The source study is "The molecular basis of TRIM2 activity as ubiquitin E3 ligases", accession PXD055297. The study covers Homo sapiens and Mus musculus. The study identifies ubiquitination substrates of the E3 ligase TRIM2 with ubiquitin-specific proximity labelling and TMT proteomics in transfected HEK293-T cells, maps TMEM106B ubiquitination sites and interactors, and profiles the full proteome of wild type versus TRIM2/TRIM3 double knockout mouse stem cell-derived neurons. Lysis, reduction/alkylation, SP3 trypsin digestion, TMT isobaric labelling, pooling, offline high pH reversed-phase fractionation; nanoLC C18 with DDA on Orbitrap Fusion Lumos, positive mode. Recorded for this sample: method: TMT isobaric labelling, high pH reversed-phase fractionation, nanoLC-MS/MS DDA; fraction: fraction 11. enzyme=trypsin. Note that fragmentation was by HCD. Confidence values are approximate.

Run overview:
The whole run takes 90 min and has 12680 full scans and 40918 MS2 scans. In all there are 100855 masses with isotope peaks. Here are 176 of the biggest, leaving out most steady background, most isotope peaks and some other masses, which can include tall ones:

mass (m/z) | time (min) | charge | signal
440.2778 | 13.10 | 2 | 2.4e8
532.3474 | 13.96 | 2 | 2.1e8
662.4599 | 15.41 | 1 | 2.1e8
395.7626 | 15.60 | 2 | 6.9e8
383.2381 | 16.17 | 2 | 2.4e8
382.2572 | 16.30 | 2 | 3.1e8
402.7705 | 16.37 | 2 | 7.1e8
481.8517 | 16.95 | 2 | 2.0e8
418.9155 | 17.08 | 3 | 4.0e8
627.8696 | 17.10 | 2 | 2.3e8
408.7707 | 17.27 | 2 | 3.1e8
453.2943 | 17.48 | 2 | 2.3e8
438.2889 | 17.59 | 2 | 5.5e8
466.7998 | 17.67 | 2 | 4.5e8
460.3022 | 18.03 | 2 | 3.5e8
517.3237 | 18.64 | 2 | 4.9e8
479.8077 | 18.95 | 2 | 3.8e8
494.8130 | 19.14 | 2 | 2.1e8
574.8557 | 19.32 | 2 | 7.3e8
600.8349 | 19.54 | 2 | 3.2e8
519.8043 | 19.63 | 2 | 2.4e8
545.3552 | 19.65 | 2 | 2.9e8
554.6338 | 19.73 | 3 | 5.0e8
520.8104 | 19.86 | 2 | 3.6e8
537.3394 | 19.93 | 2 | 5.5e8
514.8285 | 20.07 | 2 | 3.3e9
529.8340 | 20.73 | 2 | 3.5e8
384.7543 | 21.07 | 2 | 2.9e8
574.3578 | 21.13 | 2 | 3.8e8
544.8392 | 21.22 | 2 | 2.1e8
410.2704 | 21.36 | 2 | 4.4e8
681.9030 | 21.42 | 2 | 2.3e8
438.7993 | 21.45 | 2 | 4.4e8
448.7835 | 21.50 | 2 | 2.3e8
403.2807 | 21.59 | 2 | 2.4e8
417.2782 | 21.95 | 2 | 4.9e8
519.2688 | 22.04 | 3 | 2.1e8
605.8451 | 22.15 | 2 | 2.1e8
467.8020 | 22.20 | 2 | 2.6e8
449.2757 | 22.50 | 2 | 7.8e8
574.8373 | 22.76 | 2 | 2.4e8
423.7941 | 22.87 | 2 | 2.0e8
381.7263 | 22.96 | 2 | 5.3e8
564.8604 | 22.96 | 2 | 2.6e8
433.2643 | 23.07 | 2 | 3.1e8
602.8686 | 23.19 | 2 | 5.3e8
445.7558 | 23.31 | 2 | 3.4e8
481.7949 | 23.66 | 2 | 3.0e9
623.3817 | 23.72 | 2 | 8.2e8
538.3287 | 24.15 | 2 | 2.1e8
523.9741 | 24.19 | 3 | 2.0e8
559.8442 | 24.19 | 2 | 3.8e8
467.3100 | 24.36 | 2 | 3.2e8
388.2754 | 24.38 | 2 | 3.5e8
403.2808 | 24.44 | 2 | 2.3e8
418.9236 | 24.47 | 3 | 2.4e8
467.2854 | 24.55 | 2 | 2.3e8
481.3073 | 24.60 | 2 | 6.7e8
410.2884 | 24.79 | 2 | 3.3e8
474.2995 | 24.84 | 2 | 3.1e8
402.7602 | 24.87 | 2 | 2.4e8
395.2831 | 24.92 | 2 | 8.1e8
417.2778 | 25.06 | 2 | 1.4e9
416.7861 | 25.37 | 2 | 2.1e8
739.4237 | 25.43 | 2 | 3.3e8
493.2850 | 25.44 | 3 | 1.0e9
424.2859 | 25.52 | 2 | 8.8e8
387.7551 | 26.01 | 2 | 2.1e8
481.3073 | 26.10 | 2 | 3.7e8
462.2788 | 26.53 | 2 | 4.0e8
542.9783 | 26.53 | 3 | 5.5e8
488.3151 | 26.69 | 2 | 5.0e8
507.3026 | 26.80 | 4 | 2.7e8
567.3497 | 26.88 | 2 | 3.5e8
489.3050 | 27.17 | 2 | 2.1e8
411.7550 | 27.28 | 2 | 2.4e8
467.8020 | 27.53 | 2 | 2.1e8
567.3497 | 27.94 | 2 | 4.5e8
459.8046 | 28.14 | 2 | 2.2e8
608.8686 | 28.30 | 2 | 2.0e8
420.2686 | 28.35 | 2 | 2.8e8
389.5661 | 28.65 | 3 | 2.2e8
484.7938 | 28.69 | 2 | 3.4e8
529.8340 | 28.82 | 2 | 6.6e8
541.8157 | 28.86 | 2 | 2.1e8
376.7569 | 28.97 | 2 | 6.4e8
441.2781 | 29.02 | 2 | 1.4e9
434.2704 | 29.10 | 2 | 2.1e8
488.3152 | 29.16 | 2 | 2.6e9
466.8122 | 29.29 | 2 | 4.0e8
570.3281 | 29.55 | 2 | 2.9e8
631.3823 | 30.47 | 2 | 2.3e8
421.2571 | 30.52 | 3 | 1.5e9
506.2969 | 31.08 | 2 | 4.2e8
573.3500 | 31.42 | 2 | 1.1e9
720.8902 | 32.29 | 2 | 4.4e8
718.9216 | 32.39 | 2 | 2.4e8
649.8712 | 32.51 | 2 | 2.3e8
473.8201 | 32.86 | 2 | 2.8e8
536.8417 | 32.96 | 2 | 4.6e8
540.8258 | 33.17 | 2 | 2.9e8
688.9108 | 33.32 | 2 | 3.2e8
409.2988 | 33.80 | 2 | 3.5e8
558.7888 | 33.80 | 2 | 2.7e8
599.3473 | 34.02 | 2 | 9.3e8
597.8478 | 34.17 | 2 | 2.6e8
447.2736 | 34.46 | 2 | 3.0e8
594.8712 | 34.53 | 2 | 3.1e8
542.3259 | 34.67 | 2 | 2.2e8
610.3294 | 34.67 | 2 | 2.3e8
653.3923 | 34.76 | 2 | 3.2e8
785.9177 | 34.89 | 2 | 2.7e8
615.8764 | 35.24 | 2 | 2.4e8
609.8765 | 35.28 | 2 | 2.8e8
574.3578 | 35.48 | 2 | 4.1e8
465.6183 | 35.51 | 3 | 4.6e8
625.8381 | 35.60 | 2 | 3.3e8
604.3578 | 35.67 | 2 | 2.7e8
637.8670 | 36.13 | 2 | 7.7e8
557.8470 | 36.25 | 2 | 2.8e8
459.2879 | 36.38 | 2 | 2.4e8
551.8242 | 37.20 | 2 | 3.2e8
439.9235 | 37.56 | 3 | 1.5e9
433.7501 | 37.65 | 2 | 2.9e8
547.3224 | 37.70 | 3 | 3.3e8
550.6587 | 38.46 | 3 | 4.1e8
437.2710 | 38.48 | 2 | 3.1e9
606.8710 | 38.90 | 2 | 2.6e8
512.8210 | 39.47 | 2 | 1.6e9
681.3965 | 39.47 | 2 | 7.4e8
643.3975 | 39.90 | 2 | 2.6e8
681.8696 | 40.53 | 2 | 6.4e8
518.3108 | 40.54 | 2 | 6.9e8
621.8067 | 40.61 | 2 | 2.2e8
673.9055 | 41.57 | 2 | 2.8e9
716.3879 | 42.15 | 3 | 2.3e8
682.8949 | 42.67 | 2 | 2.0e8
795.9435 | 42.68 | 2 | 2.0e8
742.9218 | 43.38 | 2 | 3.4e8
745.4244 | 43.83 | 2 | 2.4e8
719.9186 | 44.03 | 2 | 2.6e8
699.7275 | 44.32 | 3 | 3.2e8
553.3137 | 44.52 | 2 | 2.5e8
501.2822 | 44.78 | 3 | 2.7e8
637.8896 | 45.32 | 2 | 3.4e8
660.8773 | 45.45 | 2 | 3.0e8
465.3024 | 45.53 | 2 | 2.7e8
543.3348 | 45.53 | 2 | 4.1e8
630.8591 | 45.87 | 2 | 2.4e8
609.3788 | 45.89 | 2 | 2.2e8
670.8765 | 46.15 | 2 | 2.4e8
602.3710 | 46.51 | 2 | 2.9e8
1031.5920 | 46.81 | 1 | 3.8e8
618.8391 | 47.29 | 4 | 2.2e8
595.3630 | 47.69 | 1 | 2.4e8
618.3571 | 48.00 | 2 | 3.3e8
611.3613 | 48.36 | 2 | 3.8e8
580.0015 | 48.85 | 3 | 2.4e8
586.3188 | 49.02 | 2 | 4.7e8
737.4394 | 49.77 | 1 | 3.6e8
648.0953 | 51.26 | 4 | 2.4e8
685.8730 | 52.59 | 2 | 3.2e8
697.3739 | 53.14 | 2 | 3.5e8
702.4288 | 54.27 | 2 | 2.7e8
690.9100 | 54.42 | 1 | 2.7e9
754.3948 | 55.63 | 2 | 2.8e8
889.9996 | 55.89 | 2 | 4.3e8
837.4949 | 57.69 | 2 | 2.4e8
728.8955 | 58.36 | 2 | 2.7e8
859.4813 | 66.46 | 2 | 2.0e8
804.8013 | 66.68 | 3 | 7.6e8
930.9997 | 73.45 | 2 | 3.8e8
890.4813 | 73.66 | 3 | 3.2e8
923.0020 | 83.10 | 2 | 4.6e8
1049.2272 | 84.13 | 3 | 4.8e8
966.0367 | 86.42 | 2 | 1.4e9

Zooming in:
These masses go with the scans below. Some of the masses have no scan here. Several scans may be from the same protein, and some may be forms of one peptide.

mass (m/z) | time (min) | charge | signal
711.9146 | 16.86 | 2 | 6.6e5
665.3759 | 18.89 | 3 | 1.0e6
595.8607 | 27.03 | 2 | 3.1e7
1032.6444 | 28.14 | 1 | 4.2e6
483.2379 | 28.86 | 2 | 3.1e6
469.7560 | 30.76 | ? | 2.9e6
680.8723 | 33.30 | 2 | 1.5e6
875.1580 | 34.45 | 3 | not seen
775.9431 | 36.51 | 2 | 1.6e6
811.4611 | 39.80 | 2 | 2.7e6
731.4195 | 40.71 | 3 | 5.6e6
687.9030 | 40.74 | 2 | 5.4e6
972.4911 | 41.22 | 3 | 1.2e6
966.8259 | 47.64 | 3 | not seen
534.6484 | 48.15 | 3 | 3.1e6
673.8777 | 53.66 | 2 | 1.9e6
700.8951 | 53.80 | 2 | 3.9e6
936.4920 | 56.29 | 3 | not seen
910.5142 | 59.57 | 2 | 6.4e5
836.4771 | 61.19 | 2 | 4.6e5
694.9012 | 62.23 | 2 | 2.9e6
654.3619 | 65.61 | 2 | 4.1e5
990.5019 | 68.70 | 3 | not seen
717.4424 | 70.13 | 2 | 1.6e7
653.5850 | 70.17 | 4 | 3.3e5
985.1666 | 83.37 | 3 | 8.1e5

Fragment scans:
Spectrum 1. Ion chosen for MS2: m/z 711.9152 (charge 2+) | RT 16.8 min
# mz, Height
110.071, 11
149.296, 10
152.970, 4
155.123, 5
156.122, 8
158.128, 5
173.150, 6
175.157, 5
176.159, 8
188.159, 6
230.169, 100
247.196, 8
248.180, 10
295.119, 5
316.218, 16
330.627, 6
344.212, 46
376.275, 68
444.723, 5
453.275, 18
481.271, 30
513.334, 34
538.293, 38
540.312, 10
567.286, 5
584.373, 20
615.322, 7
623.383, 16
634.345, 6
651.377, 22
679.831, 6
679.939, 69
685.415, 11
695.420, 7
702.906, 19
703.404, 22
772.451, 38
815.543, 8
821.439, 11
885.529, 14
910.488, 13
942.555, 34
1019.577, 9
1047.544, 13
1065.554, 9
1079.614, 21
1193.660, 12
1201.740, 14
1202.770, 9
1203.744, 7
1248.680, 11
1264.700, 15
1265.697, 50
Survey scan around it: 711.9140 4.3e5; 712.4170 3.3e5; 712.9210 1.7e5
Sequences that fit:
1. [TMT6plex]-NHGISTAHK[TMT6plex], probability 0.99
Source protein: Low molecular weight phosphotyrosine protein phosphatase (Acp1, Q561M1)
Fragment assignments: y1+ +K[TMT6plex] at 376.275, y2+ +H at 513.334, y3+ +A at 584.373, y4+ +T at 685.415, y5+ +S at 772.451, y6+ +I at 885.529, y7+ +G at 942.555, y8+ +H at 1079.614, y8++ at 540.312, b1+ +[TMT6plex]-N at 344.212, b2+ +H at 481.271, b3+ +G at 538.293, b4+ +I at 651.377, b7+ +STA at 910.488, b8+ +H at 1047.544, b4-NH3+ at 634.345, b6-H2O+ at 821.439, a1+ at 316.218, a2+ at 453.275, a4+ at 623.383, parent-H2O++ at 702.906, parent-NH3++ at 703.404, imm(H) at 110.071, whole tag at 230.169

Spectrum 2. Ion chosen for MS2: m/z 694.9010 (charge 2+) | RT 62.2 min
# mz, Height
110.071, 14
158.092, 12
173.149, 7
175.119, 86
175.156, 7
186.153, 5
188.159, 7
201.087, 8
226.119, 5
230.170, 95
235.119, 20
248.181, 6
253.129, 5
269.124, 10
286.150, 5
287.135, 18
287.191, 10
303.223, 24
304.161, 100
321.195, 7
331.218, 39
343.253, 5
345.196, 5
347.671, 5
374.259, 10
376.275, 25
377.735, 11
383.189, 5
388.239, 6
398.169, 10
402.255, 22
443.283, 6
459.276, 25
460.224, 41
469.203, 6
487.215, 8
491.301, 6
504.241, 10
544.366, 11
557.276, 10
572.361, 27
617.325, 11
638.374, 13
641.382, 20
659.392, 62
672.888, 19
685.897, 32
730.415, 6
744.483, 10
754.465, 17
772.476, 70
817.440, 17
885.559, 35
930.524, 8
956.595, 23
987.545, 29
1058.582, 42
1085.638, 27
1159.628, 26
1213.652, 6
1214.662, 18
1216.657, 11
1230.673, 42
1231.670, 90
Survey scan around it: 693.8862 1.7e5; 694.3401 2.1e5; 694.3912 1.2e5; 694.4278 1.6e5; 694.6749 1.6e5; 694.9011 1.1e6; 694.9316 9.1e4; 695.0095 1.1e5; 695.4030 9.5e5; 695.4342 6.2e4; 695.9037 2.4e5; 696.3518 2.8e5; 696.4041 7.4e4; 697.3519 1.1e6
Sequences that fit:
1. [TMT6plex]-TAGLSLLAEER, probability 0.99
Source protein: N-terminal Xaa-Pro-Lys N-methyltransferase 1 (Ntmt1, Q8R2U4)
Fragment assignments: y1+ +R at 175.119, y2+ +E at 304.161, y4+ +AE at 504.241, y5+ +L at 617.325, y6+ +L at 730.415, y7+ +S at 817.440, y8+ +L at 930.524, y9+ +G at 987.545, y10+ +A at 1058.582, b1+ +[TMT6plex]-T at 331.218, b2+ +A at 402.255, b3+ +G at 459.276, b4+ +L at 572.361, b5+ +S at 659.392, b6+ +L at 772.476, b7+ +L at 885.559, b8+ +A at 956.595, b9+ +E at 1085.638, y1-NH3+ at 158.092, y2-H2O+ at 286.150, y2-NH3+ at 287.135, y4-NH3+ at 487.215, b5-H2O+ at 641.382, b6-H2O+ at 754.465, a1+ at 303.223, a2+ at 374.259, a4+ at 544.366, a6+ at 744.483, parent-H2O++ at 685.897, int. AE at 201.087, whole tag at 230.170

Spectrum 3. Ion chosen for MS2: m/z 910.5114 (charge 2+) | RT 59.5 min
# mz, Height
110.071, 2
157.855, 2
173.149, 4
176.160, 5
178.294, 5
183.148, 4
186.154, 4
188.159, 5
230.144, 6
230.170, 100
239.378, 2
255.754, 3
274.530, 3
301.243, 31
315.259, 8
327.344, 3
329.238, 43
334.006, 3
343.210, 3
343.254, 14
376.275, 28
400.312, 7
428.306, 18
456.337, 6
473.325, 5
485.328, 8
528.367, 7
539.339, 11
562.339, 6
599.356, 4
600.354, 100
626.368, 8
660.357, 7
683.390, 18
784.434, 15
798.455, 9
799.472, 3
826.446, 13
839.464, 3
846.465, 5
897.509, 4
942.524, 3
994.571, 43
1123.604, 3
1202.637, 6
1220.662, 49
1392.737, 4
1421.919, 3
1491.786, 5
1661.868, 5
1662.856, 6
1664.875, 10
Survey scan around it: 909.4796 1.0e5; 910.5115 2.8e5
Sequences that fit:
1. [TMT6plex]-VVGDPEPLTGSYK[TMT6plex], probability 0.99
Source protein: DNA polymerase alpha subunit B (Pola2, P33611)
Fragment assignments: y1+ +K[TMT6plex] at 376.275, y2+ +Y at 539.339, y3+ +S at 626.368, y4+ +G at 683.390, y5+ +T at 784.434, y6+ +L at 897.509, y7+ +P at 994.571, y8+ +E at 1123.604, y9+ +P at 1220.662, y12+ +VGD at 1491.786, b1+ +[TMT6plex]-V at 329.238, b2+ +V at 428.306, b3+ +G at 485.328, b4+ +D at 600.354, b6+ +PE at 826.446, a1+ at 301.243, a2+ at 400.312, a6+ at 798.455, whole tag at 230.170

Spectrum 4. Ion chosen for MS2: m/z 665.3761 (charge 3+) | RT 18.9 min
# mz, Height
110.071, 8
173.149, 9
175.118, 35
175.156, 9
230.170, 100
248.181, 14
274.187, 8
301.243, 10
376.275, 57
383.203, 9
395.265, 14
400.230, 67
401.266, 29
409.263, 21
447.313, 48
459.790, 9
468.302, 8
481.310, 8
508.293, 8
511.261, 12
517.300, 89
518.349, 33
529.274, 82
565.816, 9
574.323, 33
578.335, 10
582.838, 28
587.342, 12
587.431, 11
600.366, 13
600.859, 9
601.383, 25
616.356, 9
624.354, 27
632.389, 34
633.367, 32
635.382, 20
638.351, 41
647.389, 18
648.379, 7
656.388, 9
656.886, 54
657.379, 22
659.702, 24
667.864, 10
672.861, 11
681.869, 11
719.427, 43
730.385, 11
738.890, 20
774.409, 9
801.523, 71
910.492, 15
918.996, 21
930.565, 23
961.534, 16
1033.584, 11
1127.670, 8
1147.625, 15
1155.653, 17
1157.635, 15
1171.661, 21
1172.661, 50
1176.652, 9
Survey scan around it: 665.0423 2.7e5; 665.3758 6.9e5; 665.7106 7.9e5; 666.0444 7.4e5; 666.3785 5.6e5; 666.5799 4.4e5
Sequences that fit:
1. [TMT6plex]-K[TMT6plex]TETDNQSNAAK[TMT6plex], probability 0.99
Source protein: Terminal uridylyltransferase 4 (Tut4, B2RX14)
Fragment assignments: y1+ +K[TMT6plex] at 376.275, y2+ +A at 447.313, y3+ +A at 518.349, y4+ +N at 632.389, y5+ +S at 719.427, y7+ +NQ at 961.534, b1+ +[TMT6plex]-K[TMT6plex] at 587.431, b3++ +TE at 409.263, b4++ +T at 459.790, b5+ +D at 1033.584, b5++ at 517.300, b6+ +N at 1147.625, b6++ at 574.323, b7++ +Q at 638.351, b8++ +S at 681.869, b9++ +N at 738.890, b10++ +A at 774.409, b5-H2O++ at 508.293, b6-NH3++ at 565.816, b8-H2O++ at 672.861, b9-NH3++ at 730.385, parent-NH3+++ at 659.702, whole tag at 230.170

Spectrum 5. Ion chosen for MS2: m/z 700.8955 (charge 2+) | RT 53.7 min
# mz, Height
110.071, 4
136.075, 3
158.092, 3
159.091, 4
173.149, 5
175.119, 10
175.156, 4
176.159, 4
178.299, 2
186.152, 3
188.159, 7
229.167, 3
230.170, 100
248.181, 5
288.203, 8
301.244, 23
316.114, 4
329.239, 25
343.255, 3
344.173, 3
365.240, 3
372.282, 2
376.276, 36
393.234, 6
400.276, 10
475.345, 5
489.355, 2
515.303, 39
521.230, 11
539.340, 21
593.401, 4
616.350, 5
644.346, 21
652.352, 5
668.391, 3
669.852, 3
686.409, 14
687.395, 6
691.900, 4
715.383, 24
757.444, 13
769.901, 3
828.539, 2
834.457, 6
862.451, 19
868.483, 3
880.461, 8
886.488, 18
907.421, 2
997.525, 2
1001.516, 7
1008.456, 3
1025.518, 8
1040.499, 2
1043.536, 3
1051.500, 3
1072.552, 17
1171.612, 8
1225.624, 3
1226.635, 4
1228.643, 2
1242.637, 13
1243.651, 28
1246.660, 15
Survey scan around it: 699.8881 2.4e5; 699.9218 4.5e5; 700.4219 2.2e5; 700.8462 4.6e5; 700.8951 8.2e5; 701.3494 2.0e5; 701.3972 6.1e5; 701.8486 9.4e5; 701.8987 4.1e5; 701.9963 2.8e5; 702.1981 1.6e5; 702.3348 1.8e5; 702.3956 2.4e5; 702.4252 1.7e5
Sequences that fit:
1. [TMT6plex]-VADEAFYK[TMT6plex], probability 0.99
Source protein: Clathrin light chain A (Clta, O08585)
Fragment assignments: y1+ +K[TMT6plex] at 376.276, y2+ +Y at 539.340, y3+ +F at 686.409, y4+ +A at 757.444, y5+ +E at 886.488, y6+ +D at 1001.516, y7+ +A at 1072.552, b1+ +[TMT6plex]-V at 329.239, b2+ +A at 400.276, b3+ +D at 515.303, b4+ +E at 644.346, b5+ +A at 715.383, b6+ +F at 862.451, b7+ +Y at 1025.518, y5-H2O+ at 868.483, a1+ at 301.244, a2+ at 372.282, a4+ at 616.350, a6+ at 834.457, a7+ at 997.525, int. ADE at 316.114, imm(Y) at 136.075, whole tag at 230.170

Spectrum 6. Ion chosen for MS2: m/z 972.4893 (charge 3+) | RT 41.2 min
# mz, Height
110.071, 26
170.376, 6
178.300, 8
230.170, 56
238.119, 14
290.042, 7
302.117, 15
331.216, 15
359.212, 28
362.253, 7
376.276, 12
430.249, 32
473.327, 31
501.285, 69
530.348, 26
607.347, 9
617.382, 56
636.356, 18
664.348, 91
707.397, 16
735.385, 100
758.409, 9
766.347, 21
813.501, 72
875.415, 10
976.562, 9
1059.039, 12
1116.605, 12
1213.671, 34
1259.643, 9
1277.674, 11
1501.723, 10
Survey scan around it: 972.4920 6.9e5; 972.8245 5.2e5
Sequences that fit:
1. [TMT6plex]-EAAYAPPASGNQNHPGM[Oxidation]YPVSGPK[TMT6plex] isolated at M+1, probability 0.55
2. [TMT6plex]-EAAYAPPASGNQNHP[Oxidation]GMYPVSGPK[TMT6plex] isolated at M+1, probability 0.30
3. [TMT6plex]-EAAYAPPASGNQN[Deamidated]HPGM[Oxidation]YPVSGPK[TMT6plex], probability 0.05
4. [TMT6plex]-EAAYAPPASGN[Deamidated]QNHPGM[Oxidation]YPVSGPK[TMT6plex], probability 0.05
Source protein: Lipoma-preferred partner homolog (Lpp, Q8BFW7)
Fragment assignments under the best match: y1+ +K[TMT6plex] at 376.276, y2+ +P at 473.327, y3+ +G at 530.348, y4+ +S at 617.382, y6+ +PV at 813.501, y7+ +Y at 976.562, y10+ +PGM[Oxidation] at 1277.674, b1+ +[TMT6plex]-E at 359.212, b2+ +A at 430.249, b3+ +A at 501.285, b4+ +Y at 664.348, b5+ +A at 735.385, y10-CH4SO+ at 1213.671, a1+ at 331.216, a4+ at 636.356, int. PGM[Oxidation] at 302.117, imm(H) at 110.071, whole tag at 230.170

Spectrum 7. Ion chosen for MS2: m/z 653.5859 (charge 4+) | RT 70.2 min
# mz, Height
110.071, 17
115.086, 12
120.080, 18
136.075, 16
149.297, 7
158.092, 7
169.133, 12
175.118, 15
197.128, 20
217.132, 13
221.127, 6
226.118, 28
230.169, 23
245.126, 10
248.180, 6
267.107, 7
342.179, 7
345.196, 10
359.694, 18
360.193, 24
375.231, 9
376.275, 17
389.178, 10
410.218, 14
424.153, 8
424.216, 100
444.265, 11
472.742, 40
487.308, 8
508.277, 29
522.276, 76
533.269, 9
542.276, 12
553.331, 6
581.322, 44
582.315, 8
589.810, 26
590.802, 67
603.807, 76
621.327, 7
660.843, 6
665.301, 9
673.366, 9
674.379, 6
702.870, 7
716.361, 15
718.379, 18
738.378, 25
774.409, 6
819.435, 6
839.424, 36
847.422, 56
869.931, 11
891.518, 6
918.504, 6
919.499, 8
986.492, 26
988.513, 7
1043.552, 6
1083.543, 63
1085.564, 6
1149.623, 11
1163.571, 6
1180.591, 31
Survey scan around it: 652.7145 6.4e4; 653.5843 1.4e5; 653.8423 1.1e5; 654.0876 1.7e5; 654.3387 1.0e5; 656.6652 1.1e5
Sequences that fit:
1. [TMT6plex]-DVHHEPVYPQPPFTFSELSR, probability 0.99
Source protein: DNA polymerase alpha subunit B (Pola2, P33611)
Fragment assignments: y1+ +R at 175.118, y3+ +LS at 375.231, y6+ +FSE at 738.378, y7+ +T at 839.424, y8+ +F at 986.492, y9+ +P at 1083.543, y9++ at 542.276, y10+ +P at 1180.591, y10++ at 590.802, b1+ +[TMT6plex]-D at 345.196, b2+ +V at 444.265, b3+ +H at 581.322, b4+ +H at 718.379, b4++ at 359.694, b5+ +E at 847.422, b5++ at 424.216, b6++ +P at 472.742, b7+ +V at 1043.552, b7++ at 522.276, b8++ +Y at 603.807, b10++ +PQ at 716.361, y1-NH3+ at 158.092, y2-NH3+ at 245.126, y9-H2O++ at 533.269, y10-NH3+ at 1163.571, a3+ at 553.331, int. PV-CO at 169.133, int. PV at 197.128, int. PQ at 226.118, int. HE at 267.107, int. PPF at 342.179, int. PVY at 360.193, int. YPQ at 389.178, imm(H) at 110.071, imm(F) at 120.080, imm(Y) at 136.075, whole tag at 230.169

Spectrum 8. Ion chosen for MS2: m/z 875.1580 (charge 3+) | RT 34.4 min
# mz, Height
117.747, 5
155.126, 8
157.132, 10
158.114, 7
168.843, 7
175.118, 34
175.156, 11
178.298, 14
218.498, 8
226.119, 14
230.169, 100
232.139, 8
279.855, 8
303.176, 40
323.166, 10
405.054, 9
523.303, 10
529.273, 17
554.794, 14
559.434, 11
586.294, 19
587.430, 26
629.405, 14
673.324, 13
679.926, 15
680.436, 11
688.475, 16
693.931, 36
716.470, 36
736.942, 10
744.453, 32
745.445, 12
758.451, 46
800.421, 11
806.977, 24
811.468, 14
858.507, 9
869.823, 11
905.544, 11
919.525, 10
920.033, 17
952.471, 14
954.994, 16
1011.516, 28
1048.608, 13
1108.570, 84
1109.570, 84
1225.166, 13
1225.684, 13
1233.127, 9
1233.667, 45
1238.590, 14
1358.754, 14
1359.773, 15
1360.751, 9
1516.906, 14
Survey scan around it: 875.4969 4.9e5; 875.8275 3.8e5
Sequences that fit:
1. [TMT6plex]-K[TMT6plex]EPSK[TMT6plex]EEPPQLSGPEAGR, probability 0.99
Source protein: Protein PRRC2A (Prrc2a, Q7TSC1)
Fragment assignments: y1+ +R at 175.118, y2+ +G at 232.139, y3+ +A at 303.176, y5+ +PE at 529.273, y6+ +G at 586.294, y7+ +S at 673.324, y10+ +PQL at 1011.516, y11+ +P at 1108.570, y11++ at 554.794, b1+ +[TMT6plex]-K[TMT6plex] at 587.430, b2+ +E at 716.470, b5++ +PSK[TMT6plex] at 629.405, b6++ +E at 693.931, b7++ +E at 758.451, b8++ +P at 806.977, b10++ +PQ at 919.525, b17++ at 1225.166, a1+ at 559.434, a2+ at 688.475, int. PQ at 226.119, whole tag at 230.169, b10++ isotope at 920.033, y11+ isotope at 1109.570

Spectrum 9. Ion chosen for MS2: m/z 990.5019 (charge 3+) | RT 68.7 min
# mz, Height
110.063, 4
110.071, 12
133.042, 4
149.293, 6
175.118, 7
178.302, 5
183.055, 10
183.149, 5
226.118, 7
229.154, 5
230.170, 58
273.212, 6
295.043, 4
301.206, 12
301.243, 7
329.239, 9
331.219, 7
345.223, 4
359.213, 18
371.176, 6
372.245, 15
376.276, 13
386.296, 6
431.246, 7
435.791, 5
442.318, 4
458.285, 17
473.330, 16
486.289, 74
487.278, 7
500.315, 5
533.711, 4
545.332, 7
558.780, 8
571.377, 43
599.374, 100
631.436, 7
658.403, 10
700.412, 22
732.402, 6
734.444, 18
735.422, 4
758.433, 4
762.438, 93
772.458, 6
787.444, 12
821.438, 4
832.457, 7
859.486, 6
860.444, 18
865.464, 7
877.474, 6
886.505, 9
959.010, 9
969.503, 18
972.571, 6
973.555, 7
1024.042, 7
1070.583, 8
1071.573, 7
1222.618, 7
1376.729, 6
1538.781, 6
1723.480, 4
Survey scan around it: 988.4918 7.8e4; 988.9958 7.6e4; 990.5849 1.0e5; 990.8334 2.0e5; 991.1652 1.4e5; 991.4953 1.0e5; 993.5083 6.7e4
Sequences that fit:
1. [TMT6plex]-EVLEC[Carbamidomethyl]PIC[Carbamidomethyl]M[Oxidation]ESFTEEQLRPK[TMT6plex], probability 0.99
Source protein: E3 ubiquitin-protein ligase TRIM32 (Trim32, Q8CH72)
Fragment assignments: y1+ +K[TMT6plex] at 376.276, y2+ +P at 473.330, y5++ +QLR at 435.791, y6++ +E at 500.315, y10++ at 732.402, b1+ +[TMT6plex]-E at 359.213, b2+ +V at 458.285, b4+ +LE at 700.412, b5+ +C[Carbamidomethyl] at 860.444, b7+ +PI at 1070.583, a1+ at 331.219, imm(C(cam)) at 133.042, whole tag at 230.170

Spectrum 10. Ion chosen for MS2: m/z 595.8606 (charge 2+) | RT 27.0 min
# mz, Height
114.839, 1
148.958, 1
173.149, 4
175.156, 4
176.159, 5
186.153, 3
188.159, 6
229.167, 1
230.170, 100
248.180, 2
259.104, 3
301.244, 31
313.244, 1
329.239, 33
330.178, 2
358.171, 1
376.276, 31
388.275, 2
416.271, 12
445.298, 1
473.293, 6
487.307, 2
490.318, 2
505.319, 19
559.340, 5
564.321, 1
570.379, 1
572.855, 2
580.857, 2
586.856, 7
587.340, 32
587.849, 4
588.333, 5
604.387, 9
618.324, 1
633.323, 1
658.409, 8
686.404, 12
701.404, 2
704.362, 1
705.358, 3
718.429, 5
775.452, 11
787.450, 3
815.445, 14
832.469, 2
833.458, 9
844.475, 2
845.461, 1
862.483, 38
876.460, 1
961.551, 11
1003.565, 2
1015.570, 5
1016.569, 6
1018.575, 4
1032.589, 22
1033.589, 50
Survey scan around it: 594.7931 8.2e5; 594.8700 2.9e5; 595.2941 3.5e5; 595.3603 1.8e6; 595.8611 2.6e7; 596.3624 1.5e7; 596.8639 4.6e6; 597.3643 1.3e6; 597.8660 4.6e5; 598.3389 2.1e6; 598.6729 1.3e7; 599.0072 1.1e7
Sequences that fit:
1. [TMT6plex]-VSGNVEK[TMT6plex], probability 0.99
Source protein: Exportin-2 (Cse1l, Q9ERK4)
Fragment assignments: y1+ +K[TMT6plex] at 376.276, y2+ +E at 505.319, y3+ +V at 604.387, y4+ +N at 718.429, y5+ +G at 775.452, y6+ +S at 862.483, b1+ +[TMT6plex]-V at 329.239, b2+ +S at 416.271, b3+ +G at 473.293, b4+ +N at 587.340, b5+ +V at 686.404, b6+ +E at 815.445, y2-H2O+ at 487.307, y4-NH3+ at 701.404, y6-H2O+ at 844.475, y6-NH3+ at 845.461, a1+ at 301.244, a2+ at 388.275, a3+ at 445.298, a4+ at 559.340, a5+ at 658.409, a6+ at 787.450, parent-H2O++ at 586.856, int. SGN at 259.104, int. SGNV at 358.171, whole tag at 230.170

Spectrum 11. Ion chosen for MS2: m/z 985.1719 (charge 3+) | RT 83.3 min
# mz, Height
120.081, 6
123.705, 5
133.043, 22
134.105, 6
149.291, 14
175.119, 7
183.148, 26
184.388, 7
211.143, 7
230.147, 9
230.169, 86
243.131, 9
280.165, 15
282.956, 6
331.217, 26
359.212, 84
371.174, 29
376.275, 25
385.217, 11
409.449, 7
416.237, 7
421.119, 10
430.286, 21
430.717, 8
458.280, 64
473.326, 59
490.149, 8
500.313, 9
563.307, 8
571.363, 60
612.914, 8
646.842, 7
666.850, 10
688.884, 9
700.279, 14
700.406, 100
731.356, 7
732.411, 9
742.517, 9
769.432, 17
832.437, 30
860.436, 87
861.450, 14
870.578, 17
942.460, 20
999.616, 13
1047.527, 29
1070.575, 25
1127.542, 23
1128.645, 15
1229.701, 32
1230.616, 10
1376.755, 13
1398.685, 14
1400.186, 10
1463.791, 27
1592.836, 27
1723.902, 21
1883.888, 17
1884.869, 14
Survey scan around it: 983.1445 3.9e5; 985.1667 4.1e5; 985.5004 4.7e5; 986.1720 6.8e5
Against scan 9, the neutral mass is about 15.99 Da lighter. The peaks in common include scan 9's b2+, b4+, b5+, b7+, y1+, y2+, y6++ and y10++.
Sequences that fit:
1. [TMT6plex]-EVLEC[Carbamidomethyl]PIC[Carbamidomethyl]MESFTEEQLRPK[TMT6plex], probability 0.99
Source protein: E3 ubiquitin-protein ligase TRIM32 (Trim32, Q8CH72)
Fragment assignments: y1+ +K[TMT6plex] at 376.275, y2+ +P at 473.326, y4+ +LR at 742.517, y5+ +Q at 870.578, y6+ +E at 999.616, y6++ at 500.313, y7+ +E at 1128.645, y8+ +T at 1229.701, y9+ +F at 1376.755, y9++ at 688.884, y10+ +S at 1463.791, y10++ at 732.411, y11+ +E at 1592.836, y12+ +M at 1723.902, y13+ +C[Carbamidomethyl] at 1883.888, y13++ at 942.460, y15++ +PI at 1047.527, y16++ +C[Carbamidomethyl] at 1127.542, b1+ +[TMT6plex]-E at 359.212, b2+ +V at 458.280, b3+ +L at 571.363, b4+ +E at 700.406, b5+ +C[Carbamidomethyl] at 860.436, b7+ +PI at 1070.575, b8+ +C[Carbamidomethyl] at 1230.616, a1+ at 331.217, a2+ at 430.286, a5+ at 832.437, int. PI-CO at 183.148, int. PI at 211.143, int. LE at 243.131, int. C[Carbamidomethyl]PI at 371.174, int. C[Carbamidomethyl]ME at 421.119, imm(F) at 120.081, imm(C(cam)) at 133.043, whole tag at 230.169

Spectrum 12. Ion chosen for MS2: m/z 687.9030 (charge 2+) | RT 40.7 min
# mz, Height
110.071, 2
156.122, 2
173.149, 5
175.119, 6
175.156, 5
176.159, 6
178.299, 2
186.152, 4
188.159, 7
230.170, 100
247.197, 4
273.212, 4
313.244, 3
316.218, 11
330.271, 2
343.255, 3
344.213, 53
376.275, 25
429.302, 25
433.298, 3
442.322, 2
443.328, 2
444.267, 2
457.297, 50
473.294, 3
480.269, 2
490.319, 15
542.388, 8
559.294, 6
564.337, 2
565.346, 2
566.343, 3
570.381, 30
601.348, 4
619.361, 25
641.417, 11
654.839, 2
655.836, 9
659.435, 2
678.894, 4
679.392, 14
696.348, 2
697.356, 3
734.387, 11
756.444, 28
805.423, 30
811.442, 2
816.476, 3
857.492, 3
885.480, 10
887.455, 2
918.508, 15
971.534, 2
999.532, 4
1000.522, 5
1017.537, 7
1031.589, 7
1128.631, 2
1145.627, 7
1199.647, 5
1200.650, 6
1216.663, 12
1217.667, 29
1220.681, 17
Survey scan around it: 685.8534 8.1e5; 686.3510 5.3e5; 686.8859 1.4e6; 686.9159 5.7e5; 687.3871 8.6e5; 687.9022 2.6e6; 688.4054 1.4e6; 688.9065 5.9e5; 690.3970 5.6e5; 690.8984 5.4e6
Sequences that fit:
1. [TMT6plex]-NLIADENK[TMT6plex], probability 0.99
Source protein: Terminal uridylyltransferase 4 (Tut4, B2RX14)
Fragment assignments: y1+ +K[TMT6plex] at 376.275, y2+ +N at 490.319, y3+ +E at 619.361, y4+ +D at 734.387, y5+ +A at 805.423, y6+ +I at 918.508, y7+ +L at 1031.589, b1+ +[TMT6plex]-N at 344.213, b2+ +L at 457.297, b3+ +I at 570.381, b4+ +A at 641.417, b5+ +D at 756.444, b6+ +E at 885.480, b7+ +N at 999.532, y2-NH3+ at 473.294, y3-H2O+ at 601.348, a1+ at 316.218, a2+ at 429.302, a3+ at 542.388, a6+ at 857.492, a7+ at 971.534, parent-H2O++ at 678.894, parent-NH3++ at 679.392, whole tag at 230.170

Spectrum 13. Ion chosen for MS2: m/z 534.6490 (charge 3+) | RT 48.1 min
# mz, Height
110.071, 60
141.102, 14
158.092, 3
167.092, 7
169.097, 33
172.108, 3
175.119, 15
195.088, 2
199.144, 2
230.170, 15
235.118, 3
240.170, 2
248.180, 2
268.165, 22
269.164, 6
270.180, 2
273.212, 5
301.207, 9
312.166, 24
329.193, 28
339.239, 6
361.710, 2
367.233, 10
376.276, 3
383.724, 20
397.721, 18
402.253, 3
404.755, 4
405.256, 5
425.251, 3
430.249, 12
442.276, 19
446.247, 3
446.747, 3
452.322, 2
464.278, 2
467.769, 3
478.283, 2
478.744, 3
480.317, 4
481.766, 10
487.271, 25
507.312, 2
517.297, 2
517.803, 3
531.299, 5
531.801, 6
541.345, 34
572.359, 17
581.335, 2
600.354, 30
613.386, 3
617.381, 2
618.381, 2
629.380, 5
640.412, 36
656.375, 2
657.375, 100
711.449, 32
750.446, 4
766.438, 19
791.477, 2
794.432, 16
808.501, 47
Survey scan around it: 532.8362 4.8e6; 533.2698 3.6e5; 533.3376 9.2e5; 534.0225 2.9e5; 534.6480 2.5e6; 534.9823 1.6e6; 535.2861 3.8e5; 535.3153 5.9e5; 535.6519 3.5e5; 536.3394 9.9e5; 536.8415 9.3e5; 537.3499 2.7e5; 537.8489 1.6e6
Sequences that fit:
1. [TMT6plex]-AEGLGHPAVVLPGR, probability 0.99
Source protein: Protein crumbs homolog 2 (Crb2, Q80YA8)
Fragment assignments: y1+ +R at 175.119, y3+ +PG at 329.193, y4+ +L at 442.276, y5+ +V at 541.345, y6+ +V at 640.412, y7+ +A at 711.449, y8+ +P at 808.501, y8++ at 404.755, b1+ +[TMT6plex]-A at 301.207, b2+ +E at 430.249, b3+ +G at 487.271, b4+ +L at 600.354, b5+ +G at 657.375, b6+ +H at 794.432, b6++ at 397.721, b7++ +P at 446.247, b8++ +A at 481.766, b9++ +V at 531.299, y1-NH3+ at 158.092, y3-NH3+ at 312.166, y4-NH3+ at 425.251, y8-NH3+ at 791.477, a1+ at 273.212, a2+ at 402.253, a4+ at 572.359, a5+ at 629.380, a6+ at 766.438, int. PA-CO at 141.102, int. GH-CO at 167.092, int. PA at 169.097, int. GH at 195.088, int. VV at 199.144, int. HP at 235.118, int. PAV at 268.165, int. AVV at 270.180, int. PAVV at 367.233, int. PAVVL at 480.317, imm(H) at 110.071, whole tag at 230.170, b7++ isotope at 446.747, b9++ isotope at 531.801

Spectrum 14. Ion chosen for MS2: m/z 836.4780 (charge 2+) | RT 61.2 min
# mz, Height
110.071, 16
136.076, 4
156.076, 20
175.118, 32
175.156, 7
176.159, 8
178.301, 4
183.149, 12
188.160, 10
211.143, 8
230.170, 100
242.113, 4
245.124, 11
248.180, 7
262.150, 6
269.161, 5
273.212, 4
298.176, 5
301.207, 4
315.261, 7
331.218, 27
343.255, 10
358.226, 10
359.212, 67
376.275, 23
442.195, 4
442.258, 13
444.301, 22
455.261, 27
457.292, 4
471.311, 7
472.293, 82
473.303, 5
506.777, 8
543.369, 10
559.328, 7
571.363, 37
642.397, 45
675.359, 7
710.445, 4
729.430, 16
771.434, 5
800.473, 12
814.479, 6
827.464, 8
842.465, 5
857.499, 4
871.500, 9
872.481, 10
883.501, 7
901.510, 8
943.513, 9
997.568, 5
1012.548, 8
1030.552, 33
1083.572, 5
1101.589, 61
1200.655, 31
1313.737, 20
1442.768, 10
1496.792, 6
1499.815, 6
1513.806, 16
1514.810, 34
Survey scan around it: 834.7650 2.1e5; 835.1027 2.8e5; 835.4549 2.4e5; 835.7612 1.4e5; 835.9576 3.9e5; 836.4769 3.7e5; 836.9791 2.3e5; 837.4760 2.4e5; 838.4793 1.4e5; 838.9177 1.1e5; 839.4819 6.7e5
Sequences that fit:
1. [TMT6plex]-ELVASATEAVPISR, probability 0.99
Source protein: Protein PRRC2A (Prrc2a, Q7TSC1)
Fragment assignments: y1+ +R at 175.118, y2+ +S at 262.150, y7+ at 771.434, y8+ +T at 872.481, y9+ +A at 943.513, y13+ at 1313.737, b1+ +[TMT6plex]-E at 359.212, b2+ +L at 472.293, b3+ +V at 571.363, b4+ +A at 642.397, b5+ +S at 729.430, b6+ +A at 800.473, b7+ +T at 901.510, b8+ +E at 1030.552, b9+ +A at 1101.589, b10+ +V at 1200.655, y2-NH3+ at 245.124, y4-NH3+ at 455.261, y10-H2O++ at 506.777, b7-H2O+ at 883.501, b8-H2O+ at 1012.548, b9-H2O+ at 1083.572, a1+ at 331.218, a2+ at 444.301, a3+ at 543.369, parent-H2O++ at 827.464, int. PI-CO at 183.149, int. PI at 211.143, int. PIS at 298.176, whole tag at 230.170

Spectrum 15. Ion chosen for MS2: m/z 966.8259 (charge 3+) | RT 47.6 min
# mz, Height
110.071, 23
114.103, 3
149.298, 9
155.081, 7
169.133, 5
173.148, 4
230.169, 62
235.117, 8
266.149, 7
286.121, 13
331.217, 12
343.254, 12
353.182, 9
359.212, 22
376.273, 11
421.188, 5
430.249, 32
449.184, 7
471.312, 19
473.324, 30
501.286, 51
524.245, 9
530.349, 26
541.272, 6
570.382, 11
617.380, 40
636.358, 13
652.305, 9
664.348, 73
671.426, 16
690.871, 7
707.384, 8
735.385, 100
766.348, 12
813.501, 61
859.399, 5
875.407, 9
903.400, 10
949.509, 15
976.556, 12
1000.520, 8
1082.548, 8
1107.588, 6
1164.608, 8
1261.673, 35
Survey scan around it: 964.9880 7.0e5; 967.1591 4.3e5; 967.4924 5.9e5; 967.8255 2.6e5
Sequences that fit:
1. [TMT6plex]-EAAYAPPASGNQNHPGMYPVSGPK[TMT6plex], probability 0.99
Source protein: Lipoma-preferred partner homolog (Lpp, Q8BFW7)
Fragment assignments: y1+ +K[TMT6plex] at 376.273, y2+ +P at 473.324, y3+ +G at 530.349, y4+ +S at 617.380, y6+ +PV at 813.501, y7+ +Y at 976.556, y8+ +M at 1107.588, y9+ +G at 1164.608, y10+ +P at 1261.673, y19++ at 1082.548, b1+ +[TMT6plex]-E at 359.212, b2+ +A at 430.249, b3+ +A at 501.286, b4+ +Y at 664.348, b5+ +A at 735.385, b8+ +PPA at 1000.520, y11-H2O++ at 690.871, b15-NH3++ at 859.399, a1+ at 331.217, a4+ at 636.358, int. PG at 155.081, int. HP at 235.117, int. APP at 266.149, int. PGM at 286.121, int. PPAS at 353.182, int. PGMY at 449.184, int. PPASGN at 524.245, imm(H) at 110.071, whole tag at 230.169

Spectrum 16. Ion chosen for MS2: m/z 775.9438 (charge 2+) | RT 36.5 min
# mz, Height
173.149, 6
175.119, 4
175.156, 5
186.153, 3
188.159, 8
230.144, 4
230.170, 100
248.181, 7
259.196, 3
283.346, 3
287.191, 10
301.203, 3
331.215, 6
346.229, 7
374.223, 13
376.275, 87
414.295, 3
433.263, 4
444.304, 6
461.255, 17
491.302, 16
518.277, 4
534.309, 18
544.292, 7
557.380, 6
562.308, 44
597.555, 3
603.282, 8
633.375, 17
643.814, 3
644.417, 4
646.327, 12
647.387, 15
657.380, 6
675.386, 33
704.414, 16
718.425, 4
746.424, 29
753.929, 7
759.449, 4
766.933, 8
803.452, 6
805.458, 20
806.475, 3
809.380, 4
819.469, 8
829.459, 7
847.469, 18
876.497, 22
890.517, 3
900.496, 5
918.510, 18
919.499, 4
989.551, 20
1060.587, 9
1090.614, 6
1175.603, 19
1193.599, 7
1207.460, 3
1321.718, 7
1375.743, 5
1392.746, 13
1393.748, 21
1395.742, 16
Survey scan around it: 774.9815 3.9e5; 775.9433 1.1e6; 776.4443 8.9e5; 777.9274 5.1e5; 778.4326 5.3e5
Sequences that fit:
1. [TMT6plex]-GSSTIATAAADK[TMT6plex], probability 0.99
Source protein: Exportin-2 (Cse1l, Q9ERK4)
Fragment assignments: y1+ +K[TMT6plex] at 376.275, y2+ +D at 491.302, y4+ +AA at 633.375, y5+ +A at 704.414, y6+ +T at 805.458, y7+ +A at 876.497, b1+ +[TMT6plex]-G at 287.191, b2+ +S at 374.223, b3+ +S at 461.255, b4+ +T at 562.308, b5+ +I at 675.386, b6+ +A at 746.424, b7+ +T at 847.469, b8+ +A at 918.510, b9+ +A at 989.551, b10+ +A at 1060.587, b11+ +D at 1175.603, b4-H2O+ at 544.292, b5-H2O+ at 657.380, b7-H2O+ at 829.459, b8-H2O+ at 900.496, a1+ at 259.196, a2+ at 346.229, a3+ at 433.263, a4+ at 534.309, a5+ at 647.387, a6+ at 718.425, a8+ at 890.517, parent-H2O++ at 766.933, whole tag at 230.170

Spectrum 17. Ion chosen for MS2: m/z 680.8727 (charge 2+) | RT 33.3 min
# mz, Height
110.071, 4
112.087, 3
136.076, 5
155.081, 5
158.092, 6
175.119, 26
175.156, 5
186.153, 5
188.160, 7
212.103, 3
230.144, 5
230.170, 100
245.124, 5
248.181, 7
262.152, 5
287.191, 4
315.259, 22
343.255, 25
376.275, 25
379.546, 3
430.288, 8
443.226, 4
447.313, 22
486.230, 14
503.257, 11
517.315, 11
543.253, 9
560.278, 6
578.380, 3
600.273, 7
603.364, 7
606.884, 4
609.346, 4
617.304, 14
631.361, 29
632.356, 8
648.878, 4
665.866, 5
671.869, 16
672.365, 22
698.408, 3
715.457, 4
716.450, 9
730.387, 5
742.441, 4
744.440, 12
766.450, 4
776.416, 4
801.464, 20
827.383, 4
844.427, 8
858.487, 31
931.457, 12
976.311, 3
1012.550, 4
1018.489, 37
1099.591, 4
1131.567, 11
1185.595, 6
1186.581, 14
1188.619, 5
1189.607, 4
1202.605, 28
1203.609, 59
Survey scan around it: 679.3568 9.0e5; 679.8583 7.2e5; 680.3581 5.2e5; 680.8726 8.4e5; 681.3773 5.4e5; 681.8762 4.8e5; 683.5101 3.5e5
Sequences that fit:
1. [TMT6plex]-LSSNLGGPGSSR, probability 0.99
Source protein: Protein PRRC2A (Prrc2a, Q7TSC1)
Fragment assignments: y1+ +R at 175.119, y2+ +S at 262.152, y5+ +PGS at 503.257, y6+ +G at 560.278, y7+ +G at 617.304, y8+ +L at 730.387, y9+ +N at 844.427, y10+ +S at 931.457, y11+ +S at 1018.489, b1+ +[TMT6plex]-L at 343.255, b2+ +S at 430.288, b3+ +S at 517.315, b4+ +N at 631.361, b5+ +L at 744.440, b6+ +G at 801.464, b7+ +G at 858.487, b9+ +PG at 1012.550, b10+ +S at 1099.591, y1-NH3+ at 158.092, y2-NH3+ at 245.124, y5-NH3+ at 486.230, y6-NH3+ at 543.253, y7-NH3+ at 600.273, a1+ at 315.259, a4+ at 603.364, a5+ at 716.450, parent-H2O++ at 671.869, parent-NH3++ at 672.365, int. GP at 155.081, int. GGP at 212.103, imm(R-NH3) at 112.087, whole tag at 230.170

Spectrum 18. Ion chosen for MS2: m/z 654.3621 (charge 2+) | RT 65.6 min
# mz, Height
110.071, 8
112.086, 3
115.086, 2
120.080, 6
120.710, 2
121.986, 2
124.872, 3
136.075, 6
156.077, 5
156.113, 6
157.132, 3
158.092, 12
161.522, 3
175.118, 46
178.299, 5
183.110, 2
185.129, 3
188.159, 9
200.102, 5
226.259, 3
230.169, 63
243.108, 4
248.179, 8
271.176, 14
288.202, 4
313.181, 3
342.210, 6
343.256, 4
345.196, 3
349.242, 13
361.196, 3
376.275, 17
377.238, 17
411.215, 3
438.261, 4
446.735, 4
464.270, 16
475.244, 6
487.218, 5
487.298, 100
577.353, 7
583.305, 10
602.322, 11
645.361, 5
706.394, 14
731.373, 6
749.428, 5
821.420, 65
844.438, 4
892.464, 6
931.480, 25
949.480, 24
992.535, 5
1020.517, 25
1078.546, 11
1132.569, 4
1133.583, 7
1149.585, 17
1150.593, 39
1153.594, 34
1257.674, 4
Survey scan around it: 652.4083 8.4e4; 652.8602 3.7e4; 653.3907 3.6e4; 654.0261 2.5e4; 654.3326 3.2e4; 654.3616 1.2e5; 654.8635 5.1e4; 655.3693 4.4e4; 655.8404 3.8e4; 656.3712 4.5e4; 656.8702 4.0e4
Sequences that fit:
1. [TMT6plex]-FSLEDAGALR, probability 0.99
Source protein: V-set and immunoglobulin domain-containing protein 10 (Vsig10, D3YX43)
Fragment assignments: y1+ +R at 175.118, y2+ +L at 288.202, y5+ +AGA at 487.298, y6+ +D at 602.322, y7+ +E at 731.373, y9+ +SL at 931.480, b1+ +[TMT6plex]-F at 377.238, b2+ +S at 464.270, b3+ +L at 577.353, b4+ +E at 706.394, b5+ +D at 821.420, b6+ +A at 892.464, b7+ +G at 949.480, b8+ +A at 1020.517, y1-NH3+ at 158.092, y2-NH3+ at 271.176, y3-NH3+ at 342.210, a1+ at 349.242, parent-H2O++ at 645.361, int. AL-CO at 157.132, int. AL at 185.129, int. AGA at 200.102, imm(R-NH3) at 112.086, imm(F) at 120.080, whole tag at 230.169

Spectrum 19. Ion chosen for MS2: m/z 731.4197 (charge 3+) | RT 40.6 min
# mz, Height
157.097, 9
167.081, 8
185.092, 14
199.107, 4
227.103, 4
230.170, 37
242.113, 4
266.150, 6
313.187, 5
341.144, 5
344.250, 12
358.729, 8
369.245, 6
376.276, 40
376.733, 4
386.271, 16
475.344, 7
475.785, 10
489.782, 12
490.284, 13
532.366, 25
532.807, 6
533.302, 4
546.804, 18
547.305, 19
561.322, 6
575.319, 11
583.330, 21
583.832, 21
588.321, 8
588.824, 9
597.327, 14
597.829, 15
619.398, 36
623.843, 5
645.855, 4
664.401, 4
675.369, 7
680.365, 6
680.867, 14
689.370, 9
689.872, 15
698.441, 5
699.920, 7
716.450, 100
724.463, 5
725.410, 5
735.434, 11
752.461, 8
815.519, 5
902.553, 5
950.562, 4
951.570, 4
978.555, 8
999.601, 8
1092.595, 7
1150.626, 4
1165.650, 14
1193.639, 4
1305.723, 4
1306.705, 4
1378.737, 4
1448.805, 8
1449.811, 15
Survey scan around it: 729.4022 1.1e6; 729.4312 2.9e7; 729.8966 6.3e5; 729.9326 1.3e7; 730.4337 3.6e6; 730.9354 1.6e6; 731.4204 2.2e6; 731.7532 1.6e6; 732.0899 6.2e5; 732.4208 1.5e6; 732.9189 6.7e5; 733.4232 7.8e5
Sequences that fit:
1. [TMT6plex]-RPPTAPENTPSVPSGVK[TMT6plex], probability 0.99
Source protein: Protein PRRC2A (Prrc2a, Q7TSC1)
Fragment assignments: y1+ +K[TMT6plex] at 376.276, y2+ +V at 475.344, y3+ +G at 532.366, y4+ +S at 619.398, y5+ +P at 716.450, y5++ at 358.729, y6+ +V at 815.519, y7+ +S at 902.553, y8+ +P at 999.601, b1+ +[TMT6plex]-R at 386.271, b5+ at 752.461, b5++ at 376.733, b7+ +PE at 978.555, b7++ at 489.782, b8+ +N at 1092.595, b8++ at 546.804, b9+ +T at 1193.639, b9++ at 597.327, b10++ +P at 645.855, b11++ +S at 689.370, y5-H2O+ at 698.441, b4-NH3+ at 664.401, b5-NH3+ at 735.434, b9-H2O++ at 588.321, b11-H2O++ at 680.365, a5+ at 724.463, a7+ at 950.562, a9+ at 1165.650, parent-H2O+++ at 725.410, int. GV at 157.097, int. PS-H2O at 167.081, int. PS at 185.092, int. PT at 199.107, int. PE at 227.103, int. PSG at 242.113, int. PEN at 341.144, whole tag at 230.170, b7++ isotope at 490.284, b8++ isotope at 547.305, b9-H2O++ isotope at 588.824, b9++ isotope at 597.829, a7+ isotope at 951.570

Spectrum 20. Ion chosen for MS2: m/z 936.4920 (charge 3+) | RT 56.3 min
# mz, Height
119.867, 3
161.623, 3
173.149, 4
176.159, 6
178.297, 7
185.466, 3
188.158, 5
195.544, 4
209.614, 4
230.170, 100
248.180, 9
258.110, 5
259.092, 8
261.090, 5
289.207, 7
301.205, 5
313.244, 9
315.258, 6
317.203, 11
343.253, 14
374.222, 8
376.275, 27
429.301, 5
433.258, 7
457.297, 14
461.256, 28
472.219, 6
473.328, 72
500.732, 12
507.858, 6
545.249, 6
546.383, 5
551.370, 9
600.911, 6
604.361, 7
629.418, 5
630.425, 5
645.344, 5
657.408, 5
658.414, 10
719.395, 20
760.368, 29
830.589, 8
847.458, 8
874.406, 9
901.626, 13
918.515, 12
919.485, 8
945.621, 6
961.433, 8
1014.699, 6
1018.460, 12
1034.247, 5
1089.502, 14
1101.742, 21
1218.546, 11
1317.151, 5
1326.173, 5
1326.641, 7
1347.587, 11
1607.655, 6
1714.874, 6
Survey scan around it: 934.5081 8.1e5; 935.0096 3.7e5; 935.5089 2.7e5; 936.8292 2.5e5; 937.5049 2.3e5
Sequences that fit:
1. [TMT6plex]-SGSPSDNSGAEEMEVSLAK[TMT6plex]PK[TMT6plex], probability 0.99
Source protein: RAC-alpha serine/threonine-protein kinase (Akt1, P31750)
Fragment assignments: y1+ +K[TMT6plex] at 376.275, y2+ +P at 473.328, y3+ +K[TMT6plex] at 830.589, y4+ +A at 901.626, y5+ +L at 1014.699, y5++ at 507.858, y6+ +S at 1101.742, y6++ at 551.370, y7++ +V at 600.911, b1+ +[TMT6plex]-S at 317.203, b2+ +G at 374.222, b3+ +S at 461.256, b5+ +PS at 645.344, b6+ +D at 760.368, b7+ +N at 874.406, b8+ +S at 961.433, b9+ +G at 1018.460, b10+ +A at 1089.502, b11+ +E at 1218.546, b12+ +E at 1347.587, b14+ +ME at 1607.655, a1+ at 289.207, a3+ at 433.258, int. GAE at 258.110, int. EE at 259.092, int. EM at 261.090, int. AK[TMT6plex] at 429.301, int. SLAK[TMT6plex] at 629.418, whole tag at 230.170

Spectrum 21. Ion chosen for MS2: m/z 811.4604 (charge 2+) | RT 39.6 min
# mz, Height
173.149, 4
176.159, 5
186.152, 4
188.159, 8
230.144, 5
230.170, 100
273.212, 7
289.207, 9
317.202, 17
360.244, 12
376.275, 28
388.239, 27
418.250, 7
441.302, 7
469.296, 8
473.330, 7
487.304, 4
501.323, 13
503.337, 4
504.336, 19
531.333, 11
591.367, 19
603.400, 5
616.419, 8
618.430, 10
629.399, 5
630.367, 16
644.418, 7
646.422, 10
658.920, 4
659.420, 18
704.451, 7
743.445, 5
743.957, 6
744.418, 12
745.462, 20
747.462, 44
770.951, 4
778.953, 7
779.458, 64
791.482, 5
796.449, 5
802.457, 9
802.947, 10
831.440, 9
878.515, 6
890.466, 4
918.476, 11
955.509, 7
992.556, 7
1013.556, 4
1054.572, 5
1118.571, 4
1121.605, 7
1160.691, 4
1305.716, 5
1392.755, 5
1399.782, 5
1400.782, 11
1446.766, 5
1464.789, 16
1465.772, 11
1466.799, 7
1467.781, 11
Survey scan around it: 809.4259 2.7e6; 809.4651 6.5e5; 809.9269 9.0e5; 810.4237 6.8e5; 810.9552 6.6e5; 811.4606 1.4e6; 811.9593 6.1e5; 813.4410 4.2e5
Sequences that fit:
1. [TMT6plex]-SALENSSLSQK[TMT6plex], probability 0.99
Source protein: Terminal uridylyltransferase 4 (Tut4, B2RX14)
Fragment assignments: y1+ +K[TMT6plex] at 376.275, y2+ +Q at 504.336, y3+ +S at 591.367, y4+ +L at 704.451, y5+ +S at 791.482, y6+ +S at 878.515, y7+ +N at 992.556, y8+ +E at 1121.605, y10+ +AL at 1305.716, b1+ +[TMT6plex]-S at 317.202, b2+ +A at 388.239, b3+ +L at 501.323, b4+ +E at 630.367, b6+ +NS at 831.440, b7+ +S at 918.476, y2-NH3+ at 487.304, b8-H2O+ at 1013.556, a1+ at 289.207, a2+ at 360.244, a3+ at 473.330, parent-H2O++ at 802.457, parent-NH3++ at 802.947, whole tag at 230.170

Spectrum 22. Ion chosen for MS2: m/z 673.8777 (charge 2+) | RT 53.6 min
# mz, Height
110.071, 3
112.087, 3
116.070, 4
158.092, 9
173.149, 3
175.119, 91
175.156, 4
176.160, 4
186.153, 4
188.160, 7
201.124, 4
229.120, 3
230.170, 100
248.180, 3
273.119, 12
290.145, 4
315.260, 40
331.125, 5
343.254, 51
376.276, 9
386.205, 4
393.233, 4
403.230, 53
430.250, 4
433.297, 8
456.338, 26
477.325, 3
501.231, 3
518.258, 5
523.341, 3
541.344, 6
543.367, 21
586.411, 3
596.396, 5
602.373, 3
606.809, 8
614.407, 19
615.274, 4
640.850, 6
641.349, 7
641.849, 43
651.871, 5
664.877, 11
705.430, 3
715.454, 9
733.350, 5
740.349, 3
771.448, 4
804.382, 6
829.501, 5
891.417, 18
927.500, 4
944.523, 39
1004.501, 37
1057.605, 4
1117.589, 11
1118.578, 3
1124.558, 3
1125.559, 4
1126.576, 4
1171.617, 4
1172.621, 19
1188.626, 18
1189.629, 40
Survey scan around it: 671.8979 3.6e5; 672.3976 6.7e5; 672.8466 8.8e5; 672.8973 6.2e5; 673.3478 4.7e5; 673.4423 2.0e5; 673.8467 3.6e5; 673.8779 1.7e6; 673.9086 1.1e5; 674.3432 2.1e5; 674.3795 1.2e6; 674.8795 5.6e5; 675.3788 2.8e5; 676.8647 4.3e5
Sequences that fit:
1. [TMT6plex]-ILSATNDLDR, probability 0.99
Source protein: Mediator of RNA polymerase II transcription subunit 16 (Med16, Q6PGF3)
Fragment assignments: y1+ +R at 175.119, y2+ +D at 290.145, y3+ +L at 403.230, y4+ +D at 518.258, y6+ +TN at 733.350, y7+ +A at 804.382, y8+ +S at 891.417, y9+ +L at 1004.501, b1+ +[TMT6plex]-I at 343.254, b2+ +L at 456.338, b3+ +S at 543.367, b4+ +A at 614.407, b5+ +T at 715.454, b6+ +N at 829.501, b7+ +D at 944.523, b8+ +L at 1057.605, y1-NH3+ at 158.092, y2-NH3+ at 273.119, y3-NH3+ at 386.205, y4-NH3+ at 501.231, y5-NH3+ at 615.274, b4-H2O+ at 596.396, b7-NH3+ at 927.500, a1+ at 315.260, a4+ at 586.411, parent-H2O++ at 664.877, int. LS at 201.124, int. DL at 229.120, int. TND at 331.125, imm(R-NH3) at 112.087, whole tag at 230.170

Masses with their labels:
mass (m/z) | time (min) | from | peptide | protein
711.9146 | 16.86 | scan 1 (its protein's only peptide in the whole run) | [TMT6plex]-NHGISTAHK[TMT6plex] | Acp1 (rests on one peptide)
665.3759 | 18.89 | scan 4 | [TMT6plex]-K[TMT6plex]TETDNQSNAAK[TMT6plex] | Tut4
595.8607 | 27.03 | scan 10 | [TMT6plex]-VSGNVEK[TMT6plex] | Cse1l
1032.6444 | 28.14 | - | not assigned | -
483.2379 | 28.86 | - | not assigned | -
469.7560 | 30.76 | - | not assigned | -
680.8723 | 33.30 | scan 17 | [TMT6plex]-LSSNLGGPGSSR | Prrc2a
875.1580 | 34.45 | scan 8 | [TMT6plex]-K[TMT6plex]EPSK[TMT6plex]EEPPQLSGPEAGR | Prrc2a
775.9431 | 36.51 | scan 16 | [TMT6plex]-GSSTIATAAADK[TMT6plex] | Cse1l
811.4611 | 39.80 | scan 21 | [TMT6plex]-SALENSSLSQK[TMT6plex] | Tut4
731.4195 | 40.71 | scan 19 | [TMT6plex]-RPPTAPENTPSVPSGVK[TMT6plex] | Prrc2a
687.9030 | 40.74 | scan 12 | [TMT6plex]-NLIADENK[TMT6plex] | Tut4
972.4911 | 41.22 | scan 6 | [TMT6plex]-EAAYAPPASGNQNHPGM[Oxidation]YPVSGPK[TMT6plex] isolated at M+1 (modification uncertain) | Lpp
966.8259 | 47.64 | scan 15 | [TMT6plex]-EAAYAPPASGNQNHPGMYPVSGPK[TMT6plex] | Lpp
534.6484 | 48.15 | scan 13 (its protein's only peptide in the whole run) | [TMT6plex]-AEGLGHPAVVLPGR | Crb2 (rests on one peptide)
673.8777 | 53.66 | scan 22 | [TMT6plex]-ILSATNDLDR | Med16
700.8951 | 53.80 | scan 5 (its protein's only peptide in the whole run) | [TMT6plex]-VADEAFYK[TMT6plex] | Clta (rests on one peptide)
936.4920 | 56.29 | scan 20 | [TMT6plex]-SGSPSDNSGAEEMEVSLAK[TMT6plex]PK[TMT6plex] | Akt1
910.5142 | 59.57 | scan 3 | [TMT6plex]-VVGDPEPLTGSYK[TMT6plex] | Pola2
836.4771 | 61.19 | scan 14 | [TMT6plex]-ELVASATEAVPISR | Prrc2a
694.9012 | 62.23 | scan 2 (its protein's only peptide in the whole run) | [TMT6plex]-TAGLSLLAEER | Ntmt1 (rests on one peptide)
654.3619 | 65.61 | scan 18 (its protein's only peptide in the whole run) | [TMT6plex]-FSLEDAGALR | Vsig10 (rests on one peptide)
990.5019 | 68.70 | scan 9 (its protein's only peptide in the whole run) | [TMT6plex]-EVLEC[Carbamidomethyl]PIC[Carbamidomethyl]M[Oxidation]ESFTEEQLRPK[TMT6plex] | Trim32 (rests on one peptide)
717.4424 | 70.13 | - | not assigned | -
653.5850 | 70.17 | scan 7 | [TMT6plex]-DVHHEPVYPQPPFTFSELSR | Pola2
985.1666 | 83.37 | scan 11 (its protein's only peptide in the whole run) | [TMT6plex]-EVLEC[Carbamidomethyl]PIC[Carbamidomethyl]MESFTEEQLRPK[TMT6plex] | Trim32 (rests on one peptide)

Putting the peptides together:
- Scans 3 and 7: 2 peptides of DNA polymerase alpha subunit B (Pola2, P33611). These scans cover residues 195-207 and 428-447 of its 600 residues.
- Scans 4, 12 and 21: 3 peptides of Terminal uridylyltransferase 4 (Tut4, B2RX14). These scans cover residues 224-234, 601-608 and 620-631 of its 1644 residues.
- Scans 8, 14, 17 and 19: 4 peptides of Protein PRRC2A (Prrc2a, Q7TSC1). These scans cover residues 124-140, 886-903, 1783-1796 and 2065-2076 of its 2158 residues.
- Scans 10 and 16: 2 peptides of Exportin-2 (Cse1l, Q9ERK4). These scans cover residues 715-726 and 833-839 of its 971 residues.